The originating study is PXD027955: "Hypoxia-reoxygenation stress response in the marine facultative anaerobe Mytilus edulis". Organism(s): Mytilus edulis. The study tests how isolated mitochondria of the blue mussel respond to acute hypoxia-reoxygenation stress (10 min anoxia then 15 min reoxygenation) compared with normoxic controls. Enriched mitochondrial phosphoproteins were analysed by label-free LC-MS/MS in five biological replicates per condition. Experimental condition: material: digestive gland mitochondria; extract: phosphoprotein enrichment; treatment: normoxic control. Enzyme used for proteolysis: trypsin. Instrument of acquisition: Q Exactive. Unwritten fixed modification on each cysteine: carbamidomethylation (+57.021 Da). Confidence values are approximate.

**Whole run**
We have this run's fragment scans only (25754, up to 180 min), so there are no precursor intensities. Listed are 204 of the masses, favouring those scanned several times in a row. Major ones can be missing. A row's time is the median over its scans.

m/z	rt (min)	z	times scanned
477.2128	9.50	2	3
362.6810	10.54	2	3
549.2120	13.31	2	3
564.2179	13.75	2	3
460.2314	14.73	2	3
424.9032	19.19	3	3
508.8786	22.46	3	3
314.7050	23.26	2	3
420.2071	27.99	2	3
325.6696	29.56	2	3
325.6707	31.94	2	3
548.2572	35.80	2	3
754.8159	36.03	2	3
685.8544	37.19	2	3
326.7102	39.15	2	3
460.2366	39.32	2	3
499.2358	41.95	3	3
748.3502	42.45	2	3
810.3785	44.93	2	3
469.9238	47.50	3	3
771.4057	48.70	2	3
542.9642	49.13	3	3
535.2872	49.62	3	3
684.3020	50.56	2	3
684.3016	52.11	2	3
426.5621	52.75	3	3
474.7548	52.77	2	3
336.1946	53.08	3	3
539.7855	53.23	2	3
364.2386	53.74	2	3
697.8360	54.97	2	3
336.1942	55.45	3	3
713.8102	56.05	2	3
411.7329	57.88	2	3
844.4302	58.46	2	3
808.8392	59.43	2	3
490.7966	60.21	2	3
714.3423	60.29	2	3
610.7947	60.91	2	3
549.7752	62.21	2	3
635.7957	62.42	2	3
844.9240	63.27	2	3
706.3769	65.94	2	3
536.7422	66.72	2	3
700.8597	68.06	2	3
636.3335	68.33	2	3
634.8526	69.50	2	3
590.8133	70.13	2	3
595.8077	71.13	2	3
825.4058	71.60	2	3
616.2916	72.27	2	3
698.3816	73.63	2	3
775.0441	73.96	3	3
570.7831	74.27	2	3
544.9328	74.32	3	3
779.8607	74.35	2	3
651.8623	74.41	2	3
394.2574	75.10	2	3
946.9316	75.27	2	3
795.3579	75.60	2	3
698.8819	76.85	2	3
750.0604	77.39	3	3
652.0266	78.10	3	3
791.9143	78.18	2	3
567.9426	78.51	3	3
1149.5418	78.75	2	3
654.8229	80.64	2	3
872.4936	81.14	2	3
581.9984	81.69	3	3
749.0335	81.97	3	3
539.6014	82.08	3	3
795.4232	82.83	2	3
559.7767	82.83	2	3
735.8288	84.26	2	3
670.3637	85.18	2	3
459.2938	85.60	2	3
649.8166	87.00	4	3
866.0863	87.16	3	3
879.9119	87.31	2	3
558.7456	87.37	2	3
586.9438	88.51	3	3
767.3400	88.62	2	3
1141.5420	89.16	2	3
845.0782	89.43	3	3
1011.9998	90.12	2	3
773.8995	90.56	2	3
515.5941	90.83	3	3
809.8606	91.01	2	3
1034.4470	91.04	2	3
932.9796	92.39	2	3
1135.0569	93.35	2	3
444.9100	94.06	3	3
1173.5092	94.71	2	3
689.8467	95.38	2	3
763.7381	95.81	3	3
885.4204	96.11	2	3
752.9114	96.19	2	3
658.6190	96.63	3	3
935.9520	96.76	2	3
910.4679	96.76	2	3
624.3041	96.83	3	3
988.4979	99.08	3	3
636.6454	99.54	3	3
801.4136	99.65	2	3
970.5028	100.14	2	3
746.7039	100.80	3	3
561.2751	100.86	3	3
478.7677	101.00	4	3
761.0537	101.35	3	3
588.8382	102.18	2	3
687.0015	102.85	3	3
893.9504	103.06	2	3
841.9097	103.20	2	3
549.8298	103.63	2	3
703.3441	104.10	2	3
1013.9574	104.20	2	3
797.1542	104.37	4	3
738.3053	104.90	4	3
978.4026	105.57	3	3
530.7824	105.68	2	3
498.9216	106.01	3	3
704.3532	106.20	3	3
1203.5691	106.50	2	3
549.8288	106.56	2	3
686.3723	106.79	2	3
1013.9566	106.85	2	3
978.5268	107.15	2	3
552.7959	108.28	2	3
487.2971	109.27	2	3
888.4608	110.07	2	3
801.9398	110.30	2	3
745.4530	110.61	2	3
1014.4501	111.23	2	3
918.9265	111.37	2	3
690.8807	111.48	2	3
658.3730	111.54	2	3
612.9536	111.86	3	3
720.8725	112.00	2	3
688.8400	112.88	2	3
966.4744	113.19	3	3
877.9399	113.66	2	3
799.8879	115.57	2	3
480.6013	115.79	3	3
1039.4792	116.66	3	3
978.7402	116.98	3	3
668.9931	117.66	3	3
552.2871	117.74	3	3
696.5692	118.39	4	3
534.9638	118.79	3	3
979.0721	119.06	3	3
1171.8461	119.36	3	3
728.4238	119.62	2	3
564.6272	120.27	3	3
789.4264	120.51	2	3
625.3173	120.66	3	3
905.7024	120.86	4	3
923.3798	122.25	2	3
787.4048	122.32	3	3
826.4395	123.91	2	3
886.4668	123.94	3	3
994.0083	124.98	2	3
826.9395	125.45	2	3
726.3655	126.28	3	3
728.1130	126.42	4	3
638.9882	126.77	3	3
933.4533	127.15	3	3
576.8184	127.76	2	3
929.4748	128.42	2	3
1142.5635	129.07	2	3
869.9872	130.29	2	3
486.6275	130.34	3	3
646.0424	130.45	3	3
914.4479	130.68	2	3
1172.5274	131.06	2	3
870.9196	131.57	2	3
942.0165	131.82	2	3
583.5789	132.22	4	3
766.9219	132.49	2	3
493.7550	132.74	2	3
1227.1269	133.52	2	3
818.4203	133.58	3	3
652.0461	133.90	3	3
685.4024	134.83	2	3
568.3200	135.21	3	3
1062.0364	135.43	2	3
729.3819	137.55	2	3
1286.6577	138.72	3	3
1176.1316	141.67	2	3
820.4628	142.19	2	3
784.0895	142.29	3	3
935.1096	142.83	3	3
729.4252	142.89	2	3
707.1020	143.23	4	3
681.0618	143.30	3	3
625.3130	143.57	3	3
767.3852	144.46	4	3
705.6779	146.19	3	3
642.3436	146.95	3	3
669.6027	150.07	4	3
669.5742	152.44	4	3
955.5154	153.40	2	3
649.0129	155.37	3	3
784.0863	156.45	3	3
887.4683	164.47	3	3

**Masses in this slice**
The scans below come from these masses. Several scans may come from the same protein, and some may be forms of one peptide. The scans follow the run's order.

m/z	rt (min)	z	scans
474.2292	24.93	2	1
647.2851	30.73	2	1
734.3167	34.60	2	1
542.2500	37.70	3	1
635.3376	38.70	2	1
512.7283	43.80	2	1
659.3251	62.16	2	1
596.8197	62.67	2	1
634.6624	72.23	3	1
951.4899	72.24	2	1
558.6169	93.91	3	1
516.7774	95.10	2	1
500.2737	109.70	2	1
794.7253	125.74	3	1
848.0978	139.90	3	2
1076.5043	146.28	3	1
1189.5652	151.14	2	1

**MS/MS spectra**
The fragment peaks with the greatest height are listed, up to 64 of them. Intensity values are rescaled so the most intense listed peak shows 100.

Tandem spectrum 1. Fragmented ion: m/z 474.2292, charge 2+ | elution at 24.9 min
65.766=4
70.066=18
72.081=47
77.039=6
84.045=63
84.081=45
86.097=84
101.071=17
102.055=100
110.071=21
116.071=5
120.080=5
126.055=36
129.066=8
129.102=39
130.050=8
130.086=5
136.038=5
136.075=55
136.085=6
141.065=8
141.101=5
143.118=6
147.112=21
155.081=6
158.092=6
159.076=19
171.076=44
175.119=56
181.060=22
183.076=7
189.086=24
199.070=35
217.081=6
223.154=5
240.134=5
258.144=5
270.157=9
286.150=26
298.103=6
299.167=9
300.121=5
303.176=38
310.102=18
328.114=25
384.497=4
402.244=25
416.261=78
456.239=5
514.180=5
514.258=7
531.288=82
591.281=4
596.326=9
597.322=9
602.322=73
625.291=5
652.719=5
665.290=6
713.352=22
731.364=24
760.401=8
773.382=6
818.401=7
Assignments: y1 at 175.119, y2 at 303.176, y3 at 416.261, y4 at 531.288, y5 at 602.322, y6 at 731.364, y7 at 818.401, b2 at 217.081, y1-NH3 at 158.092, y2-NH3 at 286.150, y4-NH3 at 514.258, y6-H2O at 713.352, b2-H2O at 199.070, b3-H2O at 328.114, b5-H2O at 514.180, a1 at 102.055, a2 at 189.086, imm. E-H2O at 84.045, imm. L/I at 86.097, imm. Q at 101.071
Peptide candidates: {"ESEADLQR": 0.90}
Protein: SEPT7 (MEDL_45425, A0A8S3TVI5)

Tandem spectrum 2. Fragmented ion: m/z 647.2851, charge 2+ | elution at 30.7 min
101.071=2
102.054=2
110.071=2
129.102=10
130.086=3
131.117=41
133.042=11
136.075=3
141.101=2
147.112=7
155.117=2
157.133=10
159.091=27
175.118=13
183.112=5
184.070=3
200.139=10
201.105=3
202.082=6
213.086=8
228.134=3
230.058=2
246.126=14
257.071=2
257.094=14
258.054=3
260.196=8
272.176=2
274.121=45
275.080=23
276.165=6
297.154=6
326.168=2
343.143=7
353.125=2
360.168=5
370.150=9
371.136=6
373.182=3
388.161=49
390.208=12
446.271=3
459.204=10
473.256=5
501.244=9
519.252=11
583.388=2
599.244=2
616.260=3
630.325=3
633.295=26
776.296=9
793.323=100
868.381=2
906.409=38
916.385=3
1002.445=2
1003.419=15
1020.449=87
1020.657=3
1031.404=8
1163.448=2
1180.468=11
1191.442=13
Assignments: y1 at 175.118, y2 at 276.165, y3 at 390.208, y4 at 519.252, y5 at 633.295, y6 at 793.323, y7 at 906.409, y8 at 1020.449, y9 at 1180.468, b2 at 274.121, b3 at 388.161, b4 at 501.244, y3-NH3 at 373.182, y5-NH3 at 616.260, y6-NH3 at 776.296, y8-H2O at 1002.445, y8-NH3 at 1003.419, y9-NH3 at 1163.448, b3-H2O at 370.150, b3-NH3 at 371.136, a2 at 246.126, a3 at 360.168, a4 at 473.256, internal-NI-CO at 200.139, internal-NI at 228.134, internal-CN at 275.080, imm. E at 102.054, imm. C(cam) at 133.042
Peptide candidates: {"LCNICNENTR": 0.99}
Protein: ubiquitinyl hydrolase 1 (MEDL_16829, A0A8S3R4V8)

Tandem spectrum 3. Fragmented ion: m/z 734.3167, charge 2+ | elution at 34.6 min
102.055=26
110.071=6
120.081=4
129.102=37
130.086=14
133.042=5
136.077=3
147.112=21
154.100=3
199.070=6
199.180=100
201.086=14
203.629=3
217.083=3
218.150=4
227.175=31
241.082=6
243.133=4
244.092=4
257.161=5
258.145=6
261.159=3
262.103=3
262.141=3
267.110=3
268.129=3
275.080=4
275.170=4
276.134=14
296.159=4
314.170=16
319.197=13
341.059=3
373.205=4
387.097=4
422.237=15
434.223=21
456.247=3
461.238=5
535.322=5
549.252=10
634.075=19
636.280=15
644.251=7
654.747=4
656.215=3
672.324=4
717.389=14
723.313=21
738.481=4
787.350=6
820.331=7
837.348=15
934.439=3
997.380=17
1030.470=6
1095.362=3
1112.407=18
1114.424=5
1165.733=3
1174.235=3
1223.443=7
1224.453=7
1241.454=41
Assignments: y1 at 147.112, y2 at 218.150, y3 at 319.197, y4 at 434.223, y5 at 549.252, y6 at 636.280, y7 at 723.313, y8 at 837.348, y9 at 997.380, y10 at 1112.407, y11 at 1241.454, b2 at 227.175, y1-H2O at 129.102, y1-NH3 at 130.086, y8-NH3 at 820.331, y11-H2O at 1223.443, a2 at 199.180, internal-DT-H2O at 199.070, internal-DT at 217.083, internal-IE at 243.133, internal-CN at 275.080, imm. E at 102.055, imm. C(cam) at 133.042, y11-H2O 13C at 1224.453
Peptide candidates: {"LIEDCNSSDDTAK": 0.99}
Protein: ubiquitinyl hydrolase 1 (MEDL_16829, A0A8S3R4V8)

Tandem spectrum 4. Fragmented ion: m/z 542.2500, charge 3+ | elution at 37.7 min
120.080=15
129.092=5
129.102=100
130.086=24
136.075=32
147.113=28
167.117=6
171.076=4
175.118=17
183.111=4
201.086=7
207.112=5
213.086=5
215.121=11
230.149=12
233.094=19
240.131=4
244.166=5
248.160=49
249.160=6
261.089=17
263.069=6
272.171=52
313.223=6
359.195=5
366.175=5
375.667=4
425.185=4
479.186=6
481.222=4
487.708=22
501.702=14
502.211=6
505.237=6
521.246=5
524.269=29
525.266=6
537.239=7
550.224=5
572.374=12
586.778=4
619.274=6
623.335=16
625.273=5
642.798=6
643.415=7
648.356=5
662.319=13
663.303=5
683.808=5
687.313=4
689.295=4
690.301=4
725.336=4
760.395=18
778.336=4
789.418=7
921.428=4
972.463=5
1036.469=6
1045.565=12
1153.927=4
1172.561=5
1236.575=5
Assignments: y1 at 147.113, y2 at 248.160, y4 at 524.269, y5 at 623.335, y6 at 760.395, y8 at 1036.469, b8²⁺ at 501.702, b11²⁺ at 689.295, y1-H2O at 129.102, y1-NH3 at 130.086, y2-H2O at 230.149, y3-H2O at 359.195, y10-CH4SO at 1172.561, internal-EHV at 366.175, imm. F at 120.080
Peptide candidates: {"KMEAEM(ox)EHVFETK": 0.90, "KM(ox)EAEMEHVFETK": 0.10}
The doubt is over which residue is modified.
Protein: SEPT7 (MEDL_45425, A0A8S3TVI5)

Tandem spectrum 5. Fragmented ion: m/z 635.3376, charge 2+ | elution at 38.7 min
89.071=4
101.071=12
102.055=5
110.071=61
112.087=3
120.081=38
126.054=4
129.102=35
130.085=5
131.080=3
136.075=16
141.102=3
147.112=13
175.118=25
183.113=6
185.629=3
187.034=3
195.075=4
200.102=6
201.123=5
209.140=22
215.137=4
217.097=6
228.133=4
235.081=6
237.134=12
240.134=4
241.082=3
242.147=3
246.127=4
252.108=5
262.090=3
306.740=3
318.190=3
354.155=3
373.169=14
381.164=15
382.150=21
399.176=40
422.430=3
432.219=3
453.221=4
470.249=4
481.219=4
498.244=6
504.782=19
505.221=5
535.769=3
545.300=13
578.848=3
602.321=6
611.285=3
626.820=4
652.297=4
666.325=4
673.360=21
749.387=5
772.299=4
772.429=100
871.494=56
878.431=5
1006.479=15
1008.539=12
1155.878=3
Assignments: y1 at 175.118, y3 at 432.219, y4 at 545.300, y5 at 673.360, y6 at 772.429, y7 at 871.494, y8²⁺ at 504.782, b3 at 399.176, b4 at 498.244, b3-H2O at 381.164, b3-NH3 at 382.150, b4-NH3 at 481.219, a4 at 470.249, prec-NH3²⁺ at 626.820, internal-HV-CO at 209.140, internal-VQ at 228.133, internal-HV at 237.134, internal-QI at 242.147, internal-NH at 252.108, imm. Q at 101.071, imm. E at 102.055, imm. H at 110.071, imm. R-NH3 at 112.087, imm. F at 120.081
Peptide candidates: {"FNHVVQIQER": 0.99}
Protein: ubiquitinyl hydrolase 1 (MEDL_16829, A0A8S3R4V8)

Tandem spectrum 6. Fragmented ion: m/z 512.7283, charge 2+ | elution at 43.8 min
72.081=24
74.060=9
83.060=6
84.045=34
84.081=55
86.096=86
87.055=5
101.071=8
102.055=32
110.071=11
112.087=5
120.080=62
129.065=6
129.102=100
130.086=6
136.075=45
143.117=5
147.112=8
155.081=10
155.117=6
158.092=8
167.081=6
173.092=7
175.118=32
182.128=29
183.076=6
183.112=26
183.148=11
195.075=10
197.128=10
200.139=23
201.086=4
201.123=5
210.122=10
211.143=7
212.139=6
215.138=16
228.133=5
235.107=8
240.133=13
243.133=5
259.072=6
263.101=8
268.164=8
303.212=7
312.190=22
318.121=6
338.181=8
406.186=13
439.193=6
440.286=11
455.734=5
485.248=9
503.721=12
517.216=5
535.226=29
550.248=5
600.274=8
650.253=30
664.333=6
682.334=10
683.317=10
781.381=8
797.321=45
Assignments: y1 at 175.118, y3 at 406.186, y4 at 535.226, y5 at 650.253, y6 at 797.321, b2 at 228.133, y1-NH3 at 158.092, y2-NH3 at 318.121, y4-H2O at 517.216, b2-H2O at 210.122, a1 at 101.071, a2 at 200.139, prec-H2O²⁺ at 503.721, imm. V at 72.081, imm. E-H2O at 84.045, imm. E at 102.055, imm. R-NH3 at 112.087, imm. F at 120.080
Peptide candidates: {"QVFDEACR": 0.99}
Protein: RAC1 (MEDL_37104, A0A8S3T4B4)

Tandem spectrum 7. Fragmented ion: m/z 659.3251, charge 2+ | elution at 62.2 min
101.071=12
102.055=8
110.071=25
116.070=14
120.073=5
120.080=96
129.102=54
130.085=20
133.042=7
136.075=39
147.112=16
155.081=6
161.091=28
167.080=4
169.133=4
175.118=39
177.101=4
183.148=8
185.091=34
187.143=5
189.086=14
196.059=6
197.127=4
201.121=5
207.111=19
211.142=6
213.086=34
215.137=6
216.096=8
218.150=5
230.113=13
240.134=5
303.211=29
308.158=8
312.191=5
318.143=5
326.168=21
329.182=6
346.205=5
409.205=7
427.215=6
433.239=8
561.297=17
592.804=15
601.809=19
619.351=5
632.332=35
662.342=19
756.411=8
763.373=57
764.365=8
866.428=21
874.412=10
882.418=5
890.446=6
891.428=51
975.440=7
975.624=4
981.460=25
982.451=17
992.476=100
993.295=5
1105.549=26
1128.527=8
Assignments: y1 at 175.118, y2 at 303.211, y4 at 561.297, y5 at 632.332, y6 at 763.373, y7 at 891.428, y8 at 992.476, y10²⁺ at 601.809, b2 at 213.086, b3 at 326.168, b4 at 427.215, y10-H2O²⁺ at 592.804, b3-H2O at 308.158, b4-H2O at 409.205, a2 at 185.091, internal-PL-CO at 183.148, internal-LT-CO at 187.143, internal-LT-H2O at 197.127, internal-PL at 211.142, internal-LT at 215.137, internal-TQ at 230.113, internal-PLT at 312.191, imm. Q at 101.071, imm. E at 102.055
Peptide candidates: {"DPLTQMAEEKR": 0.99}
Protein: SEPT7 (MEDL_45425, A0A8S3TVI5)

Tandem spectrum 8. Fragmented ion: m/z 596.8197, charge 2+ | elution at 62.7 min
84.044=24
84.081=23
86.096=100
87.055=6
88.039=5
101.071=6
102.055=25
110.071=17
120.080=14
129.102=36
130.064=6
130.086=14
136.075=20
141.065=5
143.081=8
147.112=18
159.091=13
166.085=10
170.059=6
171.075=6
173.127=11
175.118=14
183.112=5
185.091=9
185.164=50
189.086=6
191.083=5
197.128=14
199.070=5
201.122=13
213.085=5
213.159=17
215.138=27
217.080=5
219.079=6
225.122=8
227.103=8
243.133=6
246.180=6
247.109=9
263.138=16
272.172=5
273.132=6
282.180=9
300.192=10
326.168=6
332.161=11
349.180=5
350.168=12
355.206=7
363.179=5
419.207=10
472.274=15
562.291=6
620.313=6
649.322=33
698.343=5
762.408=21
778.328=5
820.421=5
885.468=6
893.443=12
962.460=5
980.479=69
Assignments: y1 at 175.118, y3 at 349.180, y5 at 562.291, y6 at 649.322, y7 at 762.408, y8 at 893.443, y9 at 980.479, b2 at 213.159, b3 at 300.192, y9-H2O at 962.460, b3-H2O at 282.180, a2 at 185.164, internal-IS-CO at 173.127, internal-IS-H2O at 183.112, internal-SM-CO at 191.083, internal-IS at 201.122, internal-SM at 219.079, internal-ISM at 332.161, imm. L/I at 86.096, imm. N at 87.055
Peptide candidates: {"VISMISNVSSR": 0.99}
Protein: ubiquitinyl hydrolase 1 (MEDL_16829, A0A8S3R4V8)

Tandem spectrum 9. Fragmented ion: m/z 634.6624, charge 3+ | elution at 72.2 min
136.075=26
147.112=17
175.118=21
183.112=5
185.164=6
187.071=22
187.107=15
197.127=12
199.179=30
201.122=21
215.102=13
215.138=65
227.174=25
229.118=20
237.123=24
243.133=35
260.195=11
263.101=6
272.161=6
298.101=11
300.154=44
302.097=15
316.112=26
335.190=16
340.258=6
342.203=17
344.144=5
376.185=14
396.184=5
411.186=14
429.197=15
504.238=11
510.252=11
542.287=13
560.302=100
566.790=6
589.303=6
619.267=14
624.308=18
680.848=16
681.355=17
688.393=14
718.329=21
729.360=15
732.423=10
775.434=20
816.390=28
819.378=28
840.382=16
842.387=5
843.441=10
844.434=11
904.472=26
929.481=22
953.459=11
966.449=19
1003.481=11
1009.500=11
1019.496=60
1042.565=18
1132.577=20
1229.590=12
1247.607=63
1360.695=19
Assignments: y1 at 147.112, y3 at 335.190, y5 at 560.302, y6 at 688.393, y7 at 775.434, y8 at 904.472, y9 at 1019.496, y9²⁺ at 510.252, y10 at 1132.577, y10²⁺ at 566.790, y11 at 1247.607, y11²⁺ at 624.308, y12 at 1360.695, y12²⁺ at 680.848, b2 at 243.133, b3 at 300.154, b4 at 429.197, y11-H2O at 1229.590, b4-H2O at 411.186, a2 at 215.138, a3 at 272.161, internal-EG at 187.071, internal-II-CO at 199.179, internal-ID-CO at 201.122, internal-II at 227.174, internal-ID at 229.118, internal-EGE-H2O at 298.101, internal-EGE at 316.112, internal-IID at 342.203, internal-DID at 344.144, y12²⁺ 13C at 681.355
Peptide candidates: {"IEGEIIDIDESKPQSTK": 0.99}
Protein: ubiquitinyl hydrolase 1 (MEDL_16829, A0A8S3R4V8)

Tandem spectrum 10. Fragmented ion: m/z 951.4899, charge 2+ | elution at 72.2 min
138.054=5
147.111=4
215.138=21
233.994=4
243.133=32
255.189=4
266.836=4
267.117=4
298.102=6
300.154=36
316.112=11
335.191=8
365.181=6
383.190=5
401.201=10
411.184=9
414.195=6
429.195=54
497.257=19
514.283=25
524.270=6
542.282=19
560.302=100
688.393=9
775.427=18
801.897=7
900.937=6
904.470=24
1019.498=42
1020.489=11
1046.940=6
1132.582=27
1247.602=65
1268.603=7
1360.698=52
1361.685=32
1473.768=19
The same neutral mass as scan 9, in a different charge state and at about the same time. Shared peaks include scan 9's y5, y6, y7, y8, y9, y10, y11 and y12.
Assignments: y1 at 147.111, y3 at 335.191, y5 at 560.302, y6 at 688.393, y7 at 775.427, y8 at 904.470, y9 at 1019.498, y10 at 1132.582, y11 at 1247.602, y12 at 1360.698, y13 at 1473.768, b2 at 243.133, b3 at 300.154, b4 at 429.195, b5 at 542.282, b4-H2O at 411.184, b5-H2O at 524.270, a2 at 215.138, a4 at 401.201, a5 at 514.283, internal-EGE-H2O at 298.102, internal-EGE at 316.112, internal-PQST at 414.195
Peptide candidates: {"IEGEIIDIDESKPQSTK": 0.99}
Protein: ubiquitinyl hydrolase 1 (MEDL_16829, A0A8S3R4V8)

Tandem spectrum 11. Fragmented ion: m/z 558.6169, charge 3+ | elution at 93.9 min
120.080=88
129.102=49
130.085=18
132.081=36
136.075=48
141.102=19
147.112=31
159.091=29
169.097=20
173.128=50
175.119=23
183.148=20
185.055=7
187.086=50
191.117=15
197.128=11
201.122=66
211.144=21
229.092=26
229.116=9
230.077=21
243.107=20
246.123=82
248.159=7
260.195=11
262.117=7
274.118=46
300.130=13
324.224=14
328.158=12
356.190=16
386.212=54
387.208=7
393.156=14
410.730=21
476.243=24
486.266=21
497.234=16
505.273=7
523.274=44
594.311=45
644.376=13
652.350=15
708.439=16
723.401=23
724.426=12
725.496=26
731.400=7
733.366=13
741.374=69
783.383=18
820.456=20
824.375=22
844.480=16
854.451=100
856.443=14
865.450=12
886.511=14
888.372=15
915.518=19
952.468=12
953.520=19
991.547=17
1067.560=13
Assignments: y1 at 175.119, y3 at 386.212, y4 at 523.274, y5 at 594.311, y6 at 741.374, y7 at 854.451, y8 at 953.520, y9 at 1067.560, b2 at 274.118, a2 at 246.123, internal-ANN at 300.130, internal-NNV at 328.158, imm. F at 120.080, imm. W at 159.091
Peptide candidates: {"SWFANNVLFAHPNR as its M+1 isotope": 0.98}
Protein: ubiquitinyl hydrolase 1 (MEDL_16829, A0A8S3R4V8)

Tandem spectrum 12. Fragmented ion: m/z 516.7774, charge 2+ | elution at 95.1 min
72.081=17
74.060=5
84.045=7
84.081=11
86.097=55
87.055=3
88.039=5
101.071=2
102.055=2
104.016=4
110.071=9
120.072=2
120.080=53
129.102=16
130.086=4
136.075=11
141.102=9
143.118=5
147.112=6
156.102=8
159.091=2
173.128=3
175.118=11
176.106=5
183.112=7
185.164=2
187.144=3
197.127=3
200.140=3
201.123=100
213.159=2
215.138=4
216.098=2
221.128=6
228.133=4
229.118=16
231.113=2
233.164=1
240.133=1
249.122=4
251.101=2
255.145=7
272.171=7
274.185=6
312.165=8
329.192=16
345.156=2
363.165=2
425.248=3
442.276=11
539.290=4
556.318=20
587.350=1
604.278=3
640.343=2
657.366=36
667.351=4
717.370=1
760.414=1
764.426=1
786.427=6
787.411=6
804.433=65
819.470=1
Assignments: y1 at 175.118, y2 at 272.171, y3 at 329.192, y4 at 442.276, y5 at 556.318, y6 at 657.366, y7 at 804.433, b2 at 229.118, y2-NH3 at 255.145, y3-NH3 at 312.165, y4-NH3 at 425.248, y5-NH3 at 539.290, y6-NH3 at 640.343, y7-H2O at 786.427, y7-NH3 at 787.411, a1 at 88.039, a2 at 201.123, internal-NL-CO at 200.140, internal-TN at 216.098, internal-FT-CO at 221.128, internal-NL at 228.133, internal-FT-H2O at 231.113, internal-FT at 249.122, internal-FTN-H2O at 345.156, internal-FTN at 363.165, imm. T at 74.060, imm. L/I at 86.097, imm. N at 87.055, imm. F at 120.080
Peptide candidates: {"DIFTNLGPR": 0.99}
Protein: ubiquitinyl hydrolase 1 (MEDL_16829, A0A8S3R4V8)

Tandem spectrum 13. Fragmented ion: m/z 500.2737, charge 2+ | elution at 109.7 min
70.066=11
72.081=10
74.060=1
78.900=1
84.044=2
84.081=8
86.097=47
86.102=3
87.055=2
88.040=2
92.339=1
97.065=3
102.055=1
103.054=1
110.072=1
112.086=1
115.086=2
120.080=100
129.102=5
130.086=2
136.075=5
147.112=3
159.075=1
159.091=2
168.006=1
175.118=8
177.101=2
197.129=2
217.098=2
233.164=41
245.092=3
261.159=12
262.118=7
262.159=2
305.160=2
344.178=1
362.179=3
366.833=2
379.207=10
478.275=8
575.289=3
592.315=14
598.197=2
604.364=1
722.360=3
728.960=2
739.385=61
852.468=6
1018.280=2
Assignments: y1 at 175.118, y3 at 379.207, y4 at 478.275, y5 at 592.315, y6 at 739.385, y7 at 852.468, b2 at 261.159, y2-NH3 at 305.160, y3-NH3 at 362.179, y5-NH3 at 575.289, y6-NH3 at 722.360, a2 at 233.164, internal-FN at 262.118, imm. V at 72.081, imm. L/I at 86.097, imm. N at 87.055, imm. R-NH3 at 112.086, imm. F at 120.080
Peptide candidates: {"FLFNVGFR": 0.99}
Protein: ubiquitinyl hydrolase 1 (MEDL_16829, A0A8S3R4V8)

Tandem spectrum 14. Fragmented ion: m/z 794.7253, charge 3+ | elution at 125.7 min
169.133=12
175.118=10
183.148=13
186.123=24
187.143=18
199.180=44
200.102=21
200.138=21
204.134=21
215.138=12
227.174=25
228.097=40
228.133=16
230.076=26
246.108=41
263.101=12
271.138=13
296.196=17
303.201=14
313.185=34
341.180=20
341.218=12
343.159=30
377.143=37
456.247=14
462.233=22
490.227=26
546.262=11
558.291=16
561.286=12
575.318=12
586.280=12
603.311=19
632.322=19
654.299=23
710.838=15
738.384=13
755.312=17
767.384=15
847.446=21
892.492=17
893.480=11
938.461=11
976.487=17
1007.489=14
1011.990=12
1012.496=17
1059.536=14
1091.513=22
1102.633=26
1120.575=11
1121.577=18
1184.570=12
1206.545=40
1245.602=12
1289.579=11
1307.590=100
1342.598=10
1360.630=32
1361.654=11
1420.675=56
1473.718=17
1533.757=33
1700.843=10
Assignments: none
Peptide candidates: no confident match
Some peaks fit a peptide that may have been co-isolated: SGTIFDNILITDDESKAEEVGK, 3+, precursor 794.39. Ions: y2 at 204.134, b3 at 246.108, y3 at 303.201, y5 at 561.286, y6 at 632.322, y8 at 847.446, y11 at 1206.545, y12 at 1307.590, y13 at 1420.675, y14 at 1533.757

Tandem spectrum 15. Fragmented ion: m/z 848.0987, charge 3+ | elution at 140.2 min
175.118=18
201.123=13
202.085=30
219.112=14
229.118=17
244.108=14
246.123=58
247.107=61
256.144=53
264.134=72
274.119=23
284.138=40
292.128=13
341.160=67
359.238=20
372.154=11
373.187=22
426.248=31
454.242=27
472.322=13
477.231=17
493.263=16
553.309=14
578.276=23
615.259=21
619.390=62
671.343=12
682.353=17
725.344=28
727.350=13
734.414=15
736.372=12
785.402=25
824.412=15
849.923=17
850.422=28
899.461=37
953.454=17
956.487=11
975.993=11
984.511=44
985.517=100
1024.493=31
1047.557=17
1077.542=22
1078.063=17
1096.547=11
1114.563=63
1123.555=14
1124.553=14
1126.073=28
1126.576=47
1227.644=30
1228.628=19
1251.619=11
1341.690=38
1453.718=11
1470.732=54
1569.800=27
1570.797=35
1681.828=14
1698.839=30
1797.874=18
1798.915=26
Assignments: y1 at 175.118, y3 at 359.238, y4 at 472.322, y5 at 619.390, y6 at 734.414, y8 at 985.517, y8²⁺ at 493.263, y9 at 1114.563, y10 at 1227.644, y11 at 1341.690, y11²⁺ at 671.343, y12 at 1470.732, y13 at 1569.800, y13²⁺ at 785.402, y14 at 1698.839, y14²⁺ at 849.923, y15²⁺ at 899.461, y17²⁺ at 984.511, y18²⁺ at 1077.542, y19²⁺ at 1126.073, b2 at 292.128, y9-H2O at 1096.547, y12-NH3 at 1453.718, y14-NH3 at 1681.828, y17-NH3²⁺ at 975.993, b2-H2O at 274.119, b3-NH3 at 372.154, b5-NH3 at 615.259, b6-H2O at 727.350, a2 at 264.134, internal-VE-CO at 201.123, internal-VE at 229.118, internal-WG at 244.108, internal-PW-CO at 256.144, internal-PW at 284.138, internal-PWG at 341.160, internal-PWGI at 454.242, internal-PWGIV at 553.309, internal-PWGIVE at 682.353, y14²⁺ 13C at 850.422, y19²⁺ 13C at 1126.576, y13 13C at 1570.797
Peptide candidates: {"QYPWGIVEVENLEHNDFIALR": 0.99}
Protein: SEPT7 (MEDL_45425, A0A8S3TVI5)

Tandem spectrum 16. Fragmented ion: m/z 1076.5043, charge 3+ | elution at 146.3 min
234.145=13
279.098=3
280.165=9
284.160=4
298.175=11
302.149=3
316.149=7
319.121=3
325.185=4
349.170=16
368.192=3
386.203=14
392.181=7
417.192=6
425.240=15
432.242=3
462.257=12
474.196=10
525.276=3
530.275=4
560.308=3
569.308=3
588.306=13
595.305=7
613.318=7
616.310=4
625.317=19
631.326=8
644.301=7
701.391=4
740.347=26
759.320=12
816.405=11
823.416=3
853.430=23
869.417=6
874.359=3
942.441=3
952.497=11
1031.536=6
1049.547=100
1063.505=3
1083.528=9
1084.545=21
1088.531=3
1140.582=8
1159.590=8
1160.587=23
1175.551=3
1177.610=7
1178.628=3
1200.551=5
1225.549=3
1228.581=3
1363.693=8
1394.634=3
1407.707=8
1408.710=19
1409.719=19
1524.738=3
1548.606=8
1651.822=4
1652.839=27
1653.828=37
Assignments: y2 at 234.145, y3 at 349.170, y4 at 462.257, y5 at 625.317, y6 at 740.347, y7 at 853.430, y8 at 952.497, y9 at 1049.547, y9²⁺ at 525.276, y10 at 1177.610, y11 at 1363.693, b5 at 530.275, b6 at 631.326, b12 at 1175.551, y9-H2O at 1031.536, y10-H2O at 1159.590, y10-NH3 at 1160.587, b3-H2O at 298.175, b6-H2O at 613.318, internal-DY at 279.098, internal-PGF at 302.149, internal-TVD at 316.149, internal-QPV at 325.185, internal-IDY at 392.181, internal-PVID at 425.240, internal-PGFGD at 474.196
Peptide candidates: {"LTTVDTPGFGDAVDNSNCWQPVIDYIDSK": 0.90}
Protein: SEPT7 (MEDL_45425, A0A8S3TVI5)

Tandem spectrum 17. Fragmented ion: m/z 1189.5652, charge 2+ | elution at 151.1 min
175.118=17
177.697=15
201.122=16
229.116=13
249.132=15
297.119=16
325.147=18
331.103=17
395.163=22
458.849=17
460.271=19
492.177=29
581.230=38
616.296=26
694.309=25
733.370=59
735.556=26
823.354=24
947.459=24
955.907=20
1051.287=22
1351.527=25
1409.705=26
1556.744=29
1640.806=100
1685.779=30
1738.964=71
Assignments: y4 at 460.271, y7 at 733.370, y9 at 947.459, b3 at 395.163, b5 at 581.230, b6 at 694.309, b7 at 823.354, b4-H2O at 492.177
Peptide candidates: {"EQHDALEFFNSLVDSADEALK": 0.90}
Protein: ubiquitinyl hydrolase 1 (MEDL_16829, A0A8S3R4V8)

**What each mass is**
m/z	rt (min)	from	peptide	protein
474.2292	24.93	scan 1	ESEADLQR	SEPT7 (A0A8S3TVI5)
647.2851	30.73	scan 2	LCNICNENTR	ubiquitinyl hydrolase 1 (A0A8S3R4V8)
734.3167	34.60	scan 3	LIEDCNSSDDTAK	ubiquitinyl hydrolase 1 (A0A8S3R4V8)
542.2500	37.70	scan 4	KMEAEM(ox)EHVFETK (site uncertain)	SEPT7 (A0A8S3TVI5)
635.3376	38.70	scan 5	FNHVVQIQER	ubiquitinyl hydrolase 1 (A0A8S3R4V8)
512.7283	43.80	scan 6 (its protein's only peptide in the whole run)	QVFDEACR	RAC1 (A0A8S3T4B4) (rests on one peptide)
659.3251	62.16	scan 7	DPLTQMAEEKR	SEPT7 (A0A8S3TVI5)
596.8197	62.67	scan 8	VISMISNVSSR	ubiquitinyl hydrolase 1 (A0A8S3R4V8)
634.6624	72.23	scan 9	IEGEIIDIDESKPQSTK	ubiquitinyl hydrolase 1 (A0A8S3R4V8)
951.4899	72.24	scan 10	IEGEIIDIDESKPQSTK	ubiquitinyl hydrolase 1 (A0A8S3R4V8)
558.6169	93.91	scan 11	SWFANNVLFAHPNR as its M+1 isotope	ubiquitinyl hydrolase 1 (A0A8S3R4V8)
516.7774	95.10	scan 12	DIFTNLGPR	ubiquitinyl hydrolase 1 (A0A8S3R4V8)
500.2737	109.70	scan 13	FLFNVGFR	ubiquitinyl hydrolase 1 (A0A8S3R4V8)
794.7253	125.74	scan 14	unassigned	-
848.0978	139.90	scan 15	QYPWGIVEVENLEHNDFIALR	SEPT7 (A0A8S3TVI5)
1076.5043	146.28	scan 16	LTTVDTPGFGDAVDNSNCWQPVIDYIDSK	SEPT7 (A0A8S3TVI5)
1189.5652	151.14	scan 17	EQHDALEFFNSLVDSADEALK	ubiquitinyl hydrolase 1 (A0A8S3R4V8)

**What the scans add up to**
- Scans 1, 4, 7, 15 and 16: 5 peptides of SEPT7 (MEDL_45425, A0A8S3TVI5). These scans cover residues 300-328, 457-477, 523-533, 541-553 and 563-570 of its 625 residues.
- Scans 2, 3, 5, 8, 9, 10, 11, 12, 13 and 17: 9 peptides of ubiquitinyl hydrolase 1 (MEDL_16829, A0A8S3R4V8). These scans cover residues 365-375, 652-661, 800-808, 1057-1066, 1668-1688, 1821-1837, 2022-2029, 2057-2070 and 2271-2283 of its 2565 residues.